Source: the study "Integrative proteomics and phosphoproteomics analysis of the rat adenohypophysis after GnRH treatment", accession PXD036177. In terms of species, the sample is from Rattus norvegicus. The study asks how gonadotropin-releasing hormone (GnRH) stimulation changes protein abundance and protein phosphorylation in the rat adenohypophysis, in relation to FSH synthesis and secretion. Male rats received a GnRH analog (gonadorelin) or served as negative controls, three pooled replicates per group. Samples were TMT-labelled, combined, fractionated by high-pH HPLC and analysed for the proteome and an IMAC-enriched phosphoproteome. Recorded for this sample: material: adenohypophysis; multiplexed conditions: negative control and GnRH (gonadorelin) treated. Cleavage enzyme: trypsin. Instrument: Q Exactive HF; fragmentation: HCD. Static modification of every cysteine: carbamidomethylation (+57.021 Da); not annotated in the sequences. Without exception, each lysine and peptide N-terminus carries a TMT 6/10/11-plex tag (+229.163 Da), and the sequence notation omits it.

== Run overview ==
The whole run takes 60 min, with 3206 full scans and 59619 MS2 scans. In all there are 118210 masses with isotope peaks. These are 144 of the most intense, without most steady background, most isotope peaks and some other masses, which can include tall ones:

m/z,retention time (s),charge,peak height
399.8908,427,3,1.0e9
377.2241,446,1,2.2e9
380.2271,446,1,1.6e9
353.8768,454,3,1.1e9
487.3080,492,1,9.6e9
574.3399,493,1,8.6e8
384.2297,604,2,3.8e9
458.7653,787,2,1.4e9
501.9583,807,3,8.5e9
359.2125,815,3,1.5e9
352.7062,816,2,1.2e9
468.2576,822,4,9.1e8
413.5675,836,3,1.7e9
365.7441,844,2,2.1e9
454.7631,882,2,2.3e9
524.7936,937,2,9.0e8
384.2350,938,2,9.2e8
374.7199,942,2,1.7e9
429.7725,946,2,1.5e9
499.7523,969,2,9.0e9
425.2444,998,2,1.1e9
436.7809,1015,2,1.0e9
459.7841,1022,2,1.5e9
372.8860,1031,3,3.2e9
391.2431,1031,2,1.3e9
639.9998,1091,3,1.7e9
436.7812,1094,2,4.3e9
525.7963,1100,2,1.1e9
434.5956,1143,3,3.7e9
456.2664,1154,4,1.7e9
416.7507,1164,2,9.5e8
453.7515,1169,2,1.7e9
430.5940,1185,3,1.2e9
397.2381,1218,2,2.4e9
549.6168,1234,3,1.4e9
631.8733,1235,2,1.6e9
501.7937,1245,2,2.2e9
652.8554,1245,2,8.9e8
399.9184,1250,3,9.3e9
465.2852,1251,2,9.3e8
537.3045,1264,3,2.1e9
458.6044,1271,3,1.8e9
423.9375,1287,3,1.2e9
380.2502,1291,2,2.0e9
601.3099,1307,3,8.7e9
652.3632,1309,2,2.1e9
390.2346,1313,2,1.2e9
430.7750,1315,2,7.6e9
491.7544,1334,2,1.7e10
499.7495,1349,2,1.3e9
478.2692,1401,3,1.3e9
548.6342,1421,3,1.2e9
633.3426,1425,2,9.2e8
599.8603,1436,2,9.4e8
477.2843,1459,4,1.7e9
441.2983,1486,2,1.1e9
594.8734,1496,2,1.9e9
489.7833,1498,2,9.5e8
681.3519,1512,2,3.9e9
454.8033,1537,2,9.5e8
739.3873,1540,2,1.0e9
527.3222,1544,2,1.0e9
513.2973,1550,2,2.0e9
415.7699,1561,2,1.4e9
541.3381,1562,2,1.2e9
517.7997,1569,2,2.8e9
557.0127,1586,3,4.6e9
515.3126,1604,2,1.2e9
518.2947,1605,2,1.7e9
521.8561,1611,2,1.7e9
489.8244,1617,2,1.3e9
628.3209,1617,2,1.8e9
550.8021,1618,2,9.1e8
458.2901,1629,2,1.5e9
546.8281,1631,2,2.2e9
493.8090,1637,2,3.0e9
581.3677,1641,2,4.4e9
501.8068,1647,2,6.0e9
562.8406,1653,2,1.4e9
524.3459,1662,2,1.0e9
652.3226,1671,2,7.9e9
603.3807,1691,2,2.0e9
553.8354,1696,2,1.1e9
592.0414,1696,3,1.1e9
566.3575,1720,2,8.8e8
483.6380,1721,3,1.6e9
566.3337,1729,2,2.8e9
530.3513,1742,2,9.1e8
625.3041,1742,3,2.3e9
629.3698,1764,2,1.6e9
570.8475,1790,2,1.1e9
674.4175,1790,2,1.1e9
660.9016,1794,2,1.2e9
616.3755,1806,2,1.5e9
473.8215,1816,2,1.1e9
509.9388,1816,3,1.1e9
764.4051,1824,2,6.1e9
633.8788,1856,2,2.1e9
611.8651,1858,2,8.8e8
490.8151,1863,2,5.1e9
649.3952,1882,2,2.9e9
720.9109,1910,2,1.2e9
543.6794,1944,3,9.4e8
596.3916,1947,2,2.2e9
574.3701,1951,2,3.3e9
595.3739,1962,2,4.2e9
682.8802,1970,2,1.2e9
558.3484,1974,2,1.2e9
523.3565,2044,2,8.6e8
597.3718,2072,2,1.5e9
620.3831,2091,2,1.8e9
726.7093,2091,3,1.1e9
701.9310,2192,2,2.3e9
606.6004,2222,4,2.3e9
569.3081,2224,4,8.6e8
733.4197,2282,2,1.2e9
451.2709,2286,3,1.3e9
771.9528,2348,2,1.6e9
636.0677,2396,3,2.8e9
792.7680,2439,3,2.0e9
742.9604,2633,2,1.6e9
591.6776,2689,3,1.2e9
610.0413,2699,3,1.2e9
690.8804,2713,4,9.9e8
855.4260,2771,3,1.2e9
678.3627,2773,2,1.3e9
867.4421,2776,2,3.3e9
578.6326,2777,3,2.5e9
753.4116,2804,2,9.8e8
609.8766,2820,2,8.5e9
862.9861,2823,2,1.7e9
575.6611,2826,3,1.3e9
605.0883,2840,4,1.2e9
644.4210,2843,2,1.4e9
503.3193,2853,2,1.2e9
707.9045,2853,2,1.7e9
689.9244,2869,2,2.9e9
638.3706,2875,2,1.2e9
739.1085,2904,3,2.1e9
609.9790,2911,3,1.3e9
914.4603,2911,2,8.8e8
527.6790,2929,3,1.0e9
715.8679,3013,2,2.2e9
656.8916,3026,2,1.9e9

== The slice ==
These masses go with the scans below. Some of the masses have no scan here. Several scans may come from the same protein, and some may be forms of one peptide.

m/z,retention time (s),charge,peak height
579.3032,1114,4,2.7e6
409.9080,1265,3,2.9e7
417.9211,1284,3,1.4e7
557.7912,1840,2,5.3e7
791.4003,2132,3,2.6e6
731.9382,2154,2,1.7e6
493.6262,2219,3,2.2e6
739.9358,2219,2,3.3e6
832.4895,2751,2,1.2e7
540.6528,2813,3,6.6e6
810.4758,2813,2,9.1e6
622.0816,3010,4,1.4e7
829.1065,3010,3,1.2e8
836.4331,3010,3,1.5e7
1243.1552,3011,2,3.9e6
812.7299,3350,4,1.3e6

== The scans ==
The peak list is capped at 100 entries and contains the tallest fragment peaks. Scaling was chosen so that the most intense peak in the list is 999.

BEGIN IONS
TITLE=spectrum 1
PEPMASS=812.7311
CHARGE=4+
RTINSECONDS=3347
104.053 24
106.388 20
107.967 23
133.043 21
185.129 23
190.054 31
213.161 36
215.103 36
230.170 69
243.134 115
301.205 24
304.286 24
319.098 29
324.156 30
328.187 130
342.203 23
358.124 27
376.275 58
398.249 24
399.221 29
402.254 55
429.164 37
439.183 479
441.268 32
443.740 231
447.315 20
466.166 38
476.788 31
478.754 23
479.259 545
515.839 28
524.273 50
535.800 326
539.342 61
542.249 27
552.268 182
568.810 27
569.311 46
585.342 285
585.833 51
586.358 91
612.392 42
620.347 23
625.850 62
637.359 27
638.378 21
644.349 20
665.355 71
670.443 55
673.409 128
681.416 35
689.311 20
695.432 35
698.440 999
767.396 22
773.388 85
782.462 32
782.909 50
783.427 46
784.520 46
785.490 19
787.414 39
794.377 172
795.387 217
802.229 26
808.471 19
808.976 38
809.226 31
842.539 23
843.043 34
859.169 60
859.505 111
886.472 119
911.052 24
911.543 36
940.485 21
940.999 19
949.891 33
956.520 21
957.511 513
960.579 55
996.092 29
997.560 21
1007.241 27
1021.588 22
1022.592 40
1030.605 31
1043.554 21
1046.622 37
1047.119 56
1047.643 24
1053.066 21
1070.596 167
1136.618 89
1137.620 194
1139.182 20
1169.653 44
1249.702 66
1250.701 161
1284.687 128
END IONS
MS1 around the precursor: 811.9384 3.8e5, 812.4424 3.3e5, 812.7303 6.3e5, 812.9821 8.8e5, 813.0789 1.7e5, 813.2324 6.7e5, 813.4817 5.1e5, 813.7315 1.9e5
Fragment assignments:
376.28	y(1) +K
447.32	y(2) +A
673.41	y(4) +PE
515.84	y(5)(2+) +K
842.54	y(11)(2+)
911.05	y(12)(2+) +D[Cation:Na]
960.58	y(13)(2+) +V
996.09	y(14)(2+) +A
1046.62	y(15)(2+) +T
301.21	b(1) +A
402.25	b(2) +T
612.39	b(4) +PL
681.42	b(5)-H2O
808.47	precursor-NH3(4+)
133.04	imm(C(cam))
230.17	cleaved tag
843.04	y(11)(2+)+i
1047.12	y(15)(2+)+i
Proposed peptide: ATPLSLCALTAVDQSVLLLKPEAK with a sodium ion in place of a proton (+21.982 Da); the site is not settled [40%]
Source protein: Alpha-1-macroglobulin (A1m, Q63041), if the peptide is right

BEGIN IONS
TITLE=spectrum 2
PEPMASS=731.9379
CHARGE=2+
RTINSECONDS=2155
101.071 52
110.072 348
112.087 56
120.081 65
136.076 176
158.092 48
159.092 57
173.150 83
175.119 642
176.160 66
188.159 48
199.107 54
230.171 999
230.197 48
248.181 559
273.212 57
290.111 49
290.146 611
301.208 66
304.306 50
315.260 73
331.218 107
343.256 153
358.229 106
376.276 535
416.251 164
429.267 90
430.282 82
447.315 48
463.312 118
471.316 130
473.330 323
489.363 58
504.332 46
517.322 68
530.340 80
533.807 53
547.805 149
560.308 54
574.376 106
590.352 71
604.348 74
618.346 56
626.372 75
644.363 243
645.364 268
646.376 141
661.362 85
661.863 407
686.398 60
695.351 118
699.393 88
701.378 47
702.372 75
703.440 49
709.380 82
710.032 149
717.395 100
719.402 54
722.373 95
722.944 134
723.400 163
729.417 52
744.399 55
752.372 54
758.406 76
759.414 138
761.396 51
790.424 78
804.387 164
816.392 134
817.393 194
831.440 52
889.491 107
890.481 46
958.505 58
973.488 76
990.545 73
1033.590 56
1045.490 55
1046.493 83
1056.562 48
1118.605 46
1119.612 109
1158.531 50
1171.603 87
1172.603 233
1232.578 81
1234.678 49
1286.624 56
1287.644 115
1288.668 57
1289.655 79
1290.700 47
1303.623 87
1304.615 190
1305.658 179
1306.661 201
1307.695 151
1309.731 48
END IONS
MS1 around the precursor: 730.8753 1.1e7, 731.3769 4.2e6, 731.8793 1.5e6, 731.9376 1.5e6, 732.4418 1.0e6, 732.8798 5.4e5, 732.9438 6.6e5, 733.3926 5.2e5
Fragment assignments:
376.28	y(1) +K
473.33	y(2) +P
574.38	y(3) +T
1033.59	y(7)
331.22	b(1) +T
430.28	b(2) +V
517.32	b(3) +S
719.40	b(4) +W[Oxidation]
790.42	b(5) +A
889.49	b(6) +V
990.55	b(7) +T
701.38	b(4)-H2O
722.94	precursor-H2O(2+)
159.09	imm(W)
230.17	cleaved tag
Proposed peptide: TVSW[Oxidation]AVTPK [40%]
Source protein: Alpha-1-macroglobulin (A1m, Q63041), if the peptide is right

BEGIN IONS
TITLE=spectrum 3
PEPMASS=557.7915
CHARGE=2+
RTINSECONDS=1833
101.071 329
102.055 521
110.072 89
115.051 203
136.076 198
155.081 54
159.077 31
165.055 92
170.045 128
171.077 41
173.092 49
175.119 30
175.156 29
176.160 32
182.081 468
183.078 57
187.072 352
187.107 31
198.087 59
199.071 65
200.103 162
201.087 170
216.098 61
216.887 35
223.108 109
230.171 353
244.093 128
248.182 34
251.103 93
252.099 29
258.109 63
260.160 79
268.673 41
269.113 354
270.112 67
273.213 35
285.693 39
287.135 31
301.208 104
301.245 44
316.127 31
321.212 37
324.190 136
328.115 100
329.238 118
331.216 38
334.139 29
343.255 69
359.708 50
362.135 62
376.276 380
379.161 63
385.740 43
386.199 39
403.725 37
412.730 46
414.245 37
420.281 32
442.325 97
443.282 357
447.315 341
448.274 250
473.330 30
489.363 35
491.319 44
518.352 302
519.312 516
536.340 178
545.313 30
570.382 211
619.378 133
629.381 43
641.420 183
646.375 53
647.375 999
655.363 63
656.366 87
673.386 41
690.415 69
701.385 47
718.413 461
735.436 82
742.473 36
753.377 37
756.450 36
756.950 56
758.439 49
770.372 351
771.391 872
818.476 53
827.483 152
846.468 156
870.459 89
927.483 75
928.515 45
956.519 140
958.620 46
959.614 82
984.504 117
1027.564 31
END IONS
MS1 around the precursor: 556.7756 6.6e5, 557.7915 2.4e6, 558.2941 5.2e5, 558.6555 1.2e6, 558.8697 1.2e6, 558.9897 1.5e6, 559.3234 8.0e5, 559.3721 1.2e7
Fragment assignments:
182.08	y(1) +Y
269.11	y(2) +S
301.21	b(1) +A
448.27	b(2) +F
519.31	b(3) +A
647.38	b(4) +Q
718.41	b(5) +A
846.47	b(6) +Q
251.10	y(2)-H2O
379.16	y(3)-H2O
701.39	b(5)-NH3
273.21	a(1)
420.28	a(2)
491.32	a(3)
619.38	a(4)
690.42	a(5)
818.48	a(6)
287.14	internal-AQS
101.07	imm(Q)
136.08	imm(Y)
230.17	cleaved tag
Proposed peptide: AFAQAQSY [99%]
Source protein: Alpha-1-macroglobulin (A1m, Q63041)

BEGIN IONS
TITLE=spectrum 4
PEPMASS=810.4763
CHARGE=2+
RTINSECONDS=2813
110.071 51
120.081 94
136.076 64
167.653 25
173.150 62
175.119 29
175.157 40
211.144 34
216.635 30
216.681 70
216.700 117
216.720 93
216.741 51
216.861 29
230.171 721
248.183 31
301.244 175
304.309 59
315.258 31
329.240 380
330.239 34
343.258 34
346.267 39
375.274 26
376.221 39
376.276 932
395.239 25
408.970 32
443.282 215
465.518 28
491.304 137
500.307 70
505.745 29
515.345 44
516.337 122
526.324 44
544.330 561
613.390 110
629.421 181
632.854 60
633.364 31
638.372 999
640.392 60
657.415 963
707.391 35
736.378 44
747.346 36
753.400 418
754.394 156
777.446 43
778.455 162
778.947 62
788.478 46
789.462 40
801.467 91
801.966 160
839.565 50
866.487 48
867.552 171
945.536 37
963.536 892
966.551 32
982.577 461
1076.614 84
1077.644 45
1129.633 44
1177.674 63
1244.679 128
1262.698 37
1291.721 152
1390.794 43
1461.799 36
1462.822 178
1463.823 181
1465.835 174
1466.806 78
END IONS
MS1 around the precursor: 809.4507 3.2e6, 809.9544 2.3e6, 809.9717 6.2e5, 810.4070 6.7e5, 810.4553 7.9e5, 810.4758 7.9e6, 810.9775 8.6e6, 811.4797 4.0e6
Fragment assignments:
376.28	y(1) +K
491.30	y(2) +D
638.37	y(3) +F
753.40	y(4) +N[Deamidated]
866.49	y(5) +L
963.54	y(6) +P
1076.61	y(7) +L
1177.67	y(8) +T
1291.72	y(9) +N
329.24	b(1) +V
443.28	b(2) +N
544.33	b(3) +T
657.42	b(4) +L
867.55	b(6) +PL
982.58	b(7) +N[Deamidated]
1244.68	b(9) +FD
736.38	y(4)-NH3
526.32	b(3)-H2O
640.39	b(4)-NH3
301.24	a(1)
516.34	a(3)
629.42	a(4)
801.47	precursor-H2O(2+)
801.97	precursor-NH3(2+)
211.14	internal-LP
120.08	imm(F)
230.17	cleaved tag
Proposed peptide: VNTLPLN[Deamidated]FDK [99%]
Source protein: Alpha-1-macroglobulin (A1m, Q63041)

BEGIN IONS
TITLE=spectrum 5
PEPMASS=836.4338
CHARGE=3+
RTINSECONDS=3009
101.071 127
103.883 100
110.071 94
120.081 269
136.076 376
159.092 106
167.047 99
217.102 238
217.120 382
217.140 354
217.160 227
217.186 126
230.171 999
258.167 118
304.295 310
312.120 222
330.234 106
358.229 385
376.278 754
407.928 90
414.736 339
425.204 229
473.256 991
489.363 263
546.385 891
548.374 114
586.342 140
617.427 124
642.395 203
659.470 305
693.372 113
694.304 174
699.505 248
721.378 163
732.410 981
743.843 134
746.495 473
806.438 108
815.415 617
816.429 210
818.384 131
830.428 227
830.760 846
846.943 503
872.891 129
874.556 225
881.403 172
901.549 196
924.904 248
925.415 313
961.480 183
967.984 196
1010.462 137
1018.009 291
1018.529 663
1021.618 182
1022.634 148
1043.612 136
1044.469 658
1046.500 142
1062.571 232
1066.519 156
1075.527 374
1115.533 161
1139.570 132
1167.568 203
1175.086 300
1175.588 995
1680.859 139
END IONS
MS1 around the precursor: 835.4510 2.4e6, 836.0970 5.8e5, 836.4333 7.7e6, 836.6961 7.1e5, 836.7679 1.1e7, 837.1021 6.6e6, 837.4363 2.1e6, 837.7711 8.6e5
Fragment assignments: none made
Proposed peptide: not identified

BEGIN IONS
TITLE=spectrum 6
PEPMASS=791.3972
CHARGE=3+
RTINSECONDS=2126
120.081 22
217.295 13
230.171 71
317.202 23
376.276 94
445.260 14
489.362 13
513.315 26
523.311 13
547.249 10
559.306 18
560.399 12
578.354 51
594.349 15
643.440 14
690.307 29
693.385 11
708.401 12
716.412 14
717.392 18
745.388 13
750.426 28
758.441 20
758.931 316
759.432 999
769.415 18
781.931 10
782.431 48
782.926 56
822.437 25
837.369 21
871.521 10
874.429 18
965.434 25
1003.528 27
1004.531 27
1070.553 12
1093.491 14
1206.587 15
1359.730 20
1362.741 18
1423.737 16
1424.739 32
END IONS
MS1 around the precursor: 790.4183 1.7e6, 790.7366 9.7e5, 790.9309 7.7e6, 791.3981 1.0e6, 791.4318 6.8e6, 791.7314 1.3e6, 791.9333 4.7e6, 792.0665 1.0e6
Fragment assignments:
376.28	y(1) +K
523.31	y(2) +M[Oxidation]
594.35	y(3) +A
822.44	y(5) +NN
690.31	b(4)
837.37	b(5) +F
965.43	b(6) +Q
1093.49	b(7) +Q
758.44	y(5)-CH4SO
871.52	y(6)-CH4SO
445.26	a(2)
120.08	imm(F)
230.17	cleaved tag
Proposed peptide: ENGCFQQSGSLLNNAM[Oxidation]K [90%]
Source protein: Alpha-1-macroglobulin (A1m, Q63041)
Apparently also in the isolation window: SQNWEM[Oxidation]AIK/2 at m/z 790.93, with y(2) 489.36, b(3) 559.31, y(3) 560.40, b(4) 745.39, b(5) 874.43

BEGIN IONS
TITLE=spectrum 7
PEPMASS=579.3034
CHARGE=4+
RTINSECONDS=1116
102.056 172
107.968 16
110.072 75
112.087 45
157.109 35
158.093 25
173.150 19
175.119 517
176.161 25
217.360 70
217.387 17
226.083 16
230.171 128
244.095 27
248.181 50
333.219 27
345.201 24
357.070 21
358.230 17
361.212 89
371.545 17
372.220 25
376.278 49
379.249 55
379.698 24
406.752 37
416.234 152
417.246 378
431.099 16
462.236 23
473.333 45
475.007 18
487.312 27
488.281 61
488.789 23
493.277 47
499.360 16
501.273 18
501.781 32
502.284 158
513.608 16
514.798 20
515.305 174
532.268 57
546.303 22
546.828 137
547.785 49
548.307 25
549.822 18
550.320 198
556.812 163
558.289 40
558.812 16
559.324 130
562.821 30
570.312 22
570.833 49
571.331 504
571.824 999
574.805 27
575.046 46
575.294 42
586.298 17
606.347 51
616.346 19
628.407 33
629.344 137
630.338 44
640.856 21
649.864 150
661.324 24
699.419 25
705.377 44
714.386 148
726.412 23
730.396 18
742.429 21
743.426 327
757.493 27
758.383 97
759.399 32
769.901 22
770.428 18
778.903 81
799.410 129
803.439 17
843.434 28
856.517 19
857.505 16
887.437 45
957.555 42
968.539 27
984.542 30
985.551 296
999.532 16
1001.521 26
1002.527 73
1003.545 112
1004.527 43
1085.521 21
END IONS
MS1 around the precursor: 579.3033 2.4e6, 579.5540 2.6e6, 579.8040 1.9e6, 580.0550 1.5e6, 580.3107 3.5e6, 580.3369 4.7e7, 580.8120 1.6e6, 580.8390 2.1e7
Fragment assignments:
376.28	y(1) +K
473.33	y(2) +P
757.49	y(4) +QR
379.25	y(4)(2+)
488.28	y(5)(2+) +W[Dioxidation]
556.81	y(6)(2+) +H
371.55	y(6)(3+)
606.35	y(7)(2+) +V
649.86	y(8)(2+) +S
714.39	y(9)(2+) +E
778.90	y(10)(2+) +E
843.43	y(11)(2+) +E
345.20	b(1) +D
416.23	b(2) +A
515.31	b(3) +V
629.34	b(4) +N
758.38	b(5) +E
887.44	b(6) +E
548.31	y(6)-NH3(2+)
640.86	y(8)-H2O(2+)
705.38	y(9)-H2O(2+)
769.90	y(10)-H2O(2+)
661.32	b(10)-H2O(2+)
487.31	a(3)
730.40	a(5)
574.81	precursor-H2O(4+)
575.05	precursor-NH3(4+)
102.06	imm(E)
110.07	imm(H)
112.09	imm(R-NH3)
230.17	cleaved tag
575.29	precursor-NH3(4+)+i
Proposed peptide: DAVNEEESVHW[Dioxidation]QRPK [90%]
Source protein: Alpha-1-macroglobulin (A1m, Q63041)

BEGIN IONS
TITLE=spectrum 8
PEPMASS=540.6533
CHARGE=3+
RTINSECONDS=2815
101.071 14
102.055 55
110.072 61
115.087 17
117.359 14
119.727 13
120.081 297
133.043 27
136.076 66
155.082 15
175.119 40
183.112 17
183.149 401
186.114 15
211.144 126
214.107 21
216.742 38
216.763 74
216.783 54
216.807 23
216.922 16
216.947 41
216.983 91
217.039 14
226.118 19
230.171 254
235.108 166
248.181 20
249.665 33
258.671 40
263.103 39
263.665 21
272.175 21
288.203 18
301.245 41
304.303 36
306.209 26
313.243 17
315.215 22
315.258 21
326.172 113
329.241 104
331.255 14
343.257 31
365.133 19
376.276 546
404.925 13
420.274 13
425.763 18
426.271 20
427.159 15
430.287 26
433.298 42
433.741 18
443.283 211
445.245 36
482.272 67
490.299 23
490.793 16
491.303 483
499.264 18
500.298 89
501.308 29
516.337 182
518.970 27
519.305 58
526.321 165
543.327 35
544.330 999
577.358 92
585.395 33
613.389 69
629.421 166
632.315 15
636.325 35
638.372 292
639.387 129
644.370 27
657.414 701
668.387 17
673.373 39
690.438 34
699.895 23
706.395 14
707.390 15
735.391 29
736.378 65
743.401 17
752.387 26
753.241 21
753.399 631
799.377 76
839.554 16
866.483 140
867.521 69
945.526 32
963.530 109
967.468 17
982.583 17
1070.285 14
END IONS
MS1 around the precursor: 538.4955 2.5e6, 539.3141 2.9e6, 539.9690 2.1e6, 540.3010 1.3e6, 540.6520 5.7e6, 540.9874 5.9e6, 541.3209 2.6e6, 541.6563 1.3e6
Same neutral mass as scan 4, at another charge and at about the same time. Recurring here: scan 4's b(4), b(7), y(1), y(2), y(3), y(4), y(5) and y(6).
Fragment assignments:
376.28	y(1) +K
491.30	y(2) +D
638.37	y(3) +F
753.40	y(4) +N[Deamidated]
866.48	y(5) +L
433.74	y(5)(2+)
963.53	y(6) +P
482.27	y(6)(2+)
329.24	b(1) +V
443.28	b(2) +N
544.33	b(3) +T
657.41	b(4) +L
982.58	b(7) +PLN[Deamidated]
735.39	y(4)-H2O
736.38	y(4)-NH3
945.53	y(6)-H2O
526.32	b(3)-H2O
301.25	a(1)
516.34	a(3)
629.42	a(4)
183.15	internal-LP-CO
211.14	internal-LP
235.11	internal-N[Deamidated]F-CO
263.10	internal-N[Deamidated]F
326.17	internal-PLN[Deamidated]
120.08	imm(F)
230.17	cleaved tag
Proposed peptide: VNTLPLN[Deamidated]FDK [99%]
Source protein: Alpha-1-macroglobulin (A1m, Q63041)

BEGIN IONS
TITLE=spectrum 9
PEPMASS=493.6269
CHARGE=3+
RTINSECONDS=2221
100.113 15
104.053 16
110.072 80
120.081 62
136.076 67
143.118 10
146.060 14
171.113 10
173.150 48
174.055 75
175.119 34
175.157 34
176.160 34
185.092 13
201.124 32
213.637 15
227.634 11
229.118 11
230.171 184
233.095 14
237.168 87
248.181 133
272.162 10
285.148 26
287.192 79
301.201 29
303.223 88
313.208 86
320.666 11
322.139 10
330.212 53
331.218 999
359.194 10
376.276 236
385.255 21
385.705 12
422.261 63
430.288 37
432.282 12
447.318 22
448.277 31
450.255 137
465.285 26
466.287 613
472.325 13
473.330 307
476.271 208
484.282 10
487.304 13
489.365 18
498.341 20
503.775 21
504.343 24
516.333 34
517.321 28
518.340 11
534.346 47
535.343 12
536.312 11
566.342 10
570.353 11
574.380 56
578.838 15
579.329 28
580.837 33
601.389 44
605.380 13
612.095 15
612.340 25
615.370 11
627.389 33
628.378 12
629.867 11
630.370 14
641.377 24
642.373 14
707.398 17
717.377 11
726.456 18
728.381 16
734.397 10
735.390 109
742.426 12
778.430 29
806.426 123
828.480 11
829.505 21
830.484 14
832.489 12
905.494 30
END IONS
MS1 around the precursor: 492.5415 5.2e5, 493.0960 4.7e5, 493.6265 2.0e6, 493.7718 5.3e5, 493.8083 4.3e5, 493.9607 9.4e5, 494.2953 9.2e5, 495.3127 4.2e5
Fragment assignments:
376.28	y(1) +K
473.33	y(2) +P
237.17	y(2)(2+)
574.38	y(3) +T
331.22	b(1) +T
430.29	b(2) +V
517.32	b(3) +S
735.39	b(4) +W[Dioxidation]
806.43	b(5) +A
905.49	b(6) +V
717.38	b(4)-H2O
303.22	a(1)
707.40	a(4)
778.43	a(5)
143.12	internal-AV-CO
171.11	internal-AV
201.12	internal-VT
272.16	internal-AVT
230.17	cleaved tag
Proposed peptide: TVSW[Dioxidation]AVTPK [90%]
Source protein: Alpha-1-macroglobulin (A1m, Q63041)

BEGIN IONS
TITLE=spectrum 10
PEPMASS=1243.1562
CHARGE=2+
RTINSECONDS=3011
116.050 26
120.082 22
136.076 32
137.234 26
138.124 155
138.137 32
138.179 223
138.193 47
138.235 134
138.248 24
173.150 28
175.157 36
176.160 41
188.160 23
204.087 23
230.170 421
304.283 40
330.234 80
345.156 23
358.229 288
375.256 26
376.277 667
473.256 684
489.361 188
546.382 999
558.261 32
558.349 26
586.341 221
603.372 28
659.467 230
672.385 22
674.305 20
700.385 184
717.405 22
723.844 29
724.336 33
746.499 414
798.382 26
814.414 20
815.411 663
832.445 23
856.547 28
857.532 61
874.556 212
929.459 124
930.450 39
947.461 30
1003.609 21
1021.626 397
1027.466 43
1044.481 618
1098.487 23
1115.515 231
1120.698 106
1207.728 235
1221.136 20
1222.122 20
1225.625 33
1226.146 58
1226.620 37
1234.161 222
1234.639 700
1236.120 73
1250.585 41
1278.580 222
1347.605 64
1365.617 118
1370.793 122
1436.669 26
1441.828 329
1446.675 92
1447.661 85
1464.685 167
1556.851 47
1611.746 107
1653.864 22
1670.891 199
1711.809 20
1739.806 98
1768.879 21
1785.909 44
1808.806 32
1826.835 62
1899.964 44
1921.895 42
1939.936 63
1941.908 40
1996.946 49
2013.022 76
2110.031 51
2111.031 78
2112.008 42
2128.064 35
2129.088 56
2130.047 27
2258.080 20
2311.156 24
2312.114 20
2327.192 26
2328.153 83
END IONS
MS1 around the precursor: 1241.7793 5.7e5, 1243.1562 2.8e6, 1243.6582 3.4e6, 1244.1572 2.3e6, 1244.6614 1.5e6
Fragment assignments:
376.28	y(1) +K
489.36	y(2) +L
546.38	y(3) +G
659.47	y(4) +I
746.50	y(5) +S
874.56	y(6) +Q
1021.63	y(7) +F
1120.70	y(8) +V
1207.73	y(9) +S
1370.79	y(10) +Y
1441.83	y(11) +A
1556.85	y(12) +D
1670.89	y(13) +N
1785.91	y(14) +D
1899.96	y(15) +N
2128.06	y(17) +DL
358.23	b(1) +Q
473.26	b(2) +D
586.34	b(3) +L
700.39	b(4) +N
815.41	b(5) +D
929.46	b(6) +N
1044.48	b(7) +D
1115.52	b(8) +A
1278.58	b(9) +Y
1365.62	b(10) +S
1464.69	b(11) +V
1611.75	b(12) +F
1739.81	b(13) +Q
1826.84	b(14) +S
1939.94	b(15) +I
1996.95	b(16) +G
2110.03	b(17) +L
856.55	y(6)-H2O
857.53	y(6)-NH3
1003.61	y(7)-H2O
1653.86	y(13)-NH3
1768.88	y(14)-NH3
2111.03	y(17)-NH3
798.38	b(5)-NH3
1027.47	b(7)-NH3
1098.49	b(8)-NH3
1347.61	b(10)-H2O
1446.68	b(11)-H2O
1447.66	b(11)-NH3
1921.90	b(15)-H2O
330.23	a(1)
558.35	a(3)
672.39	a(4)
1250.59	a(9)
1711.81	a(13)
1234.16	precursor-H2O(2+)
1234.64	precursor-NH3(2+)
120.08	imm(F)
136.08	imm(Y)
230.17	cleaved tag
Proposed peptide: QDLNDNDAYSVFQSIGLK [99%]
Source protein: Alpha-1-macroglobulin (A1m, Q63041)

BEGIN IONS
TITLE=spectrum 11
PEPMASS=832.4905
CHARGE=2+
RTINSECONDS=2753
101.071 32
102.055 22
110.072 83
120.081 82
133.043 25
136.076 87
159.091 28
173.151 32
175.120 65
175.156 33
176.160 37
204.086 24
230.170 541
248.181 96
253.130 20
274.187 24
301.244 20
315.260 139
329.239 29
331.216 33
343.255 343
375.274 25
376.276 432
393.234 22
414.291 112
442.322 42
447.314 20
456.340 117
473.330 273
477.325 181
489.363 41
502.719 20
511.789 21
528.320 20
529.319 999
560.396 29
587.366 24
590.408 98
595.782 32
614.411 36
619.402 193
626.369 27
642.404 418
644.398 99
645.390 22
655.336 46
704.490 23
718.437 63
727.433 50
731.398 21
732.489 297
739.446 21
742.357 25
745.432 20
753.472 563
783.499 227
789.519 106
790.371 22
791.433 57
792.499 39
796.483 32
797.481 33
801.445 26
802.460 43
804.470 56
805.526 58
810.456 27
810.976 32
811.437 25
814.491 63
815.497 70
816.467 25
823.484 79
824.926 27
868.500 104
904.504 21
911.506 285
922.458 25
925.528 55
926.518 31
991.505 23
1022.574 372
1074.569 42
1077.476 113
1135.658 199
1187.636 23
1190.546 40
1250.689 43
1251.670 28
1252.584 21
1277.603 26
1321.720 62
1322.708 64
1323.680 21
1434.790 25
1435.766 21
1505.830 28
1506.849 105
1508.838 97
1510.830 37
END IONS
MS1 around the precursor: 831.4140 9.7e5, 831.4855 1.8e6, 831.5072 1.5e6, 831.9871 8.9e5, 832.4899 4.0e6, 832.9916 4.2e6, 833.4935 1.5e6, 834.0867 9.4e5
Fragment assignments:
376.28	y(1) +K
477.33	y(2) +T
590.41	y(3) +I
753.47	y(4) +Y
868.50	y(5) +N[Deamidated]
925.53	y(6) +G
1022.57	y(7) +P
511.79	y(7)(2+)
1135.66	y(8) +L
1250.69	y(9) +D
1321.72	y(10) +A
343.26	b(1) +L
414.29	b(2) +A
529.32	b(3) +D
642.40	b(4) +L
796.48	b(6) +PG
911.51	b(7) +N[Deamidated]
1074.57	b(8) +Y
315.26	a(1)
614.41	a(4)
823.48	precursor-H2O(2+)
136.08	imm(Y)
230.17	cleaved tag
797.48	b(6)+i
Proposed peptide: LADLPGN[Deamidated]YITK [99%]
Source protein: Alpha-1-macroglobulin (A1m, Q63041)

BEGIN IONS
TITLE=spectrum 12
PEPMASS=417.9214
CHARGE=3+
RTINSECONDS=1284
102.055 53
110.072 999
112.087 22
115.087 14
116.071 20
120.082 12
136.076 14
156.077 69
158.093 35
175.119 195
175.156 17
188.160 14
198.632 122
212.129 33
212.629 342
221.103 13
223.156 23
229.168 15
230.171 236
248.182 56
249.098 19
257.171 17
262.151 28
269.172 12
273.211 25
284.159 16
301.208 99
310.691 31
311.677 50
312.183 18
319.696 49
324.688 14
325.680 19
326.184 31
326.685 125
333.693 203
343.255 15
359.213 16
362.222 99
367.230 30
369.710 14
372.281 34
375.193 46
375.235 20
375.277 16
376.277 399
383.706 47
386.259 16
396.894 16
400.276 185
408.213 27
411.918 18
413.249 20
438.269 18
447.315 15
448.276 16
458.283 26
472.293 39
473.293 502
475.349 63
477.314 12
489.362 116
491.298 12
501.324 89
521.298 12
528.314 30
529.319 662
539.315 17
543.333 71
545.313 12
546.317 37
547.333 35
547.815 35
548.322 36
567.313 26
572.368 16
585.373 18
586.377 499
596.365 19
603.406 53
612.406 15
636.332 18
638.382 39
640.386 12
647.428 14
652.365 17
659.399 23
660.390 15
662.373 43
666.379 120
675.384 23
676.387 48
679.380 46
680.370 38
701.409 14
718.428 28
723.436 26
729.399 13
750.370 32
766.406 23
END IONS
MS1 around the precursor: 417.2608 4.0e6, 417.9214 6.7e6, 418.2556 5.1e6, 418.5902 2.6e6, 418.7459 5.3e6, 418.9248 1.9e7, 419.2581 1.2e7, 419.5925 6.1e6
Fragment assignments:
175.12	y(1) +R
539.32	y(4) +AHR
723.44	y(6) +AI
362.22	y(6)(2+)
359.21	b(1) +E
529.32	b(3) +GI
158.09	y(1)-NH3
501.32	a(3)
411.92	precursor-H2O(3+)
102.06	imm(E)
110.07	imm(H)
112.09	imm(R-NH3)
230.17	cleaved tag
Proposed peptide: EGIAIAHRR [35%]; or AVTPRHVSR [5%]
Source protein: Matrix extracellular phosphoglycoprotein (Mepe, Q9ES02), if the peptide is right

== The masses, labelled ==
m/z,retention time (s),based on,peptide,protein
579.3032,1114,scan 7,DAVNEEESVHW[Dioxidation]QRPK,A1m
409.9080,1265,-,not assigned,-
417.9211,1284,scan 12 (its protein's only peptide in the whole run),EGIAIAHRR (only a guess),"Mepe, if the peptide is right (rests on one peptide)"
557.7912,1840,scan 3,AFAQAQSY,A1m
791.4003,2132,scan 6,ENGCFQQSGSLLNNAM[Oxidation]K,A1m
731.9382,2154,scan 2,TVSW[Oxidation]AVTPK (only a guess),"A1m, if the peptide is right"
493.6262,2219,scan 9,TVSW[Dioxidation]AVTPK,A1m
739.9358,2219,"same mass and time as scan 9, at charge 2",TVSW[Dioxidation]AVTPK,A1m
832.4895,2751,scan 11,LADLPGN[Deamidated]YITK,A1m
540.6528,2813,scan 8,VNTLPLN[Deamidated]FDK,A1m
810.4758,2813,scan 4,VNTLPLN[Deamidated]FDK,A1m
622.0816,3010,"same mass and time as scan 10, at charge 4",QDLNDNDAYSVFQSIGLK,A1m
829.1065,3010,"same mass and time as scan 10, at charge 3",QDLNDNDAYSVFQSIGLK,A1m
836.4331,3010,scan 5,not assigned,-
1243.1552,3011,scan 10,QDLNDNDAYSVFQSIGLK,A1m
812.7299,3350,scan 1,ATPLSLCALTAVDQSVLLLKPEAK with a sodium ion in place of a proton (+21.982 Da); the site is not settled (only a guess),"A1m, if the peptide is right"

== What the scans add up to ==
- Scans 3, 4, 6, 7, 8, 9, 10 and 11: 7 peptides of Alpha-1-macroglobulin (A1m, Q63041). These scans cover residues 659-676, 869-877, 1063-1070, 1091-1107, 1187-1201, 1328-1338 and 1369-1378 of its 1500 residues. Scans 1 and 2 may belong here too.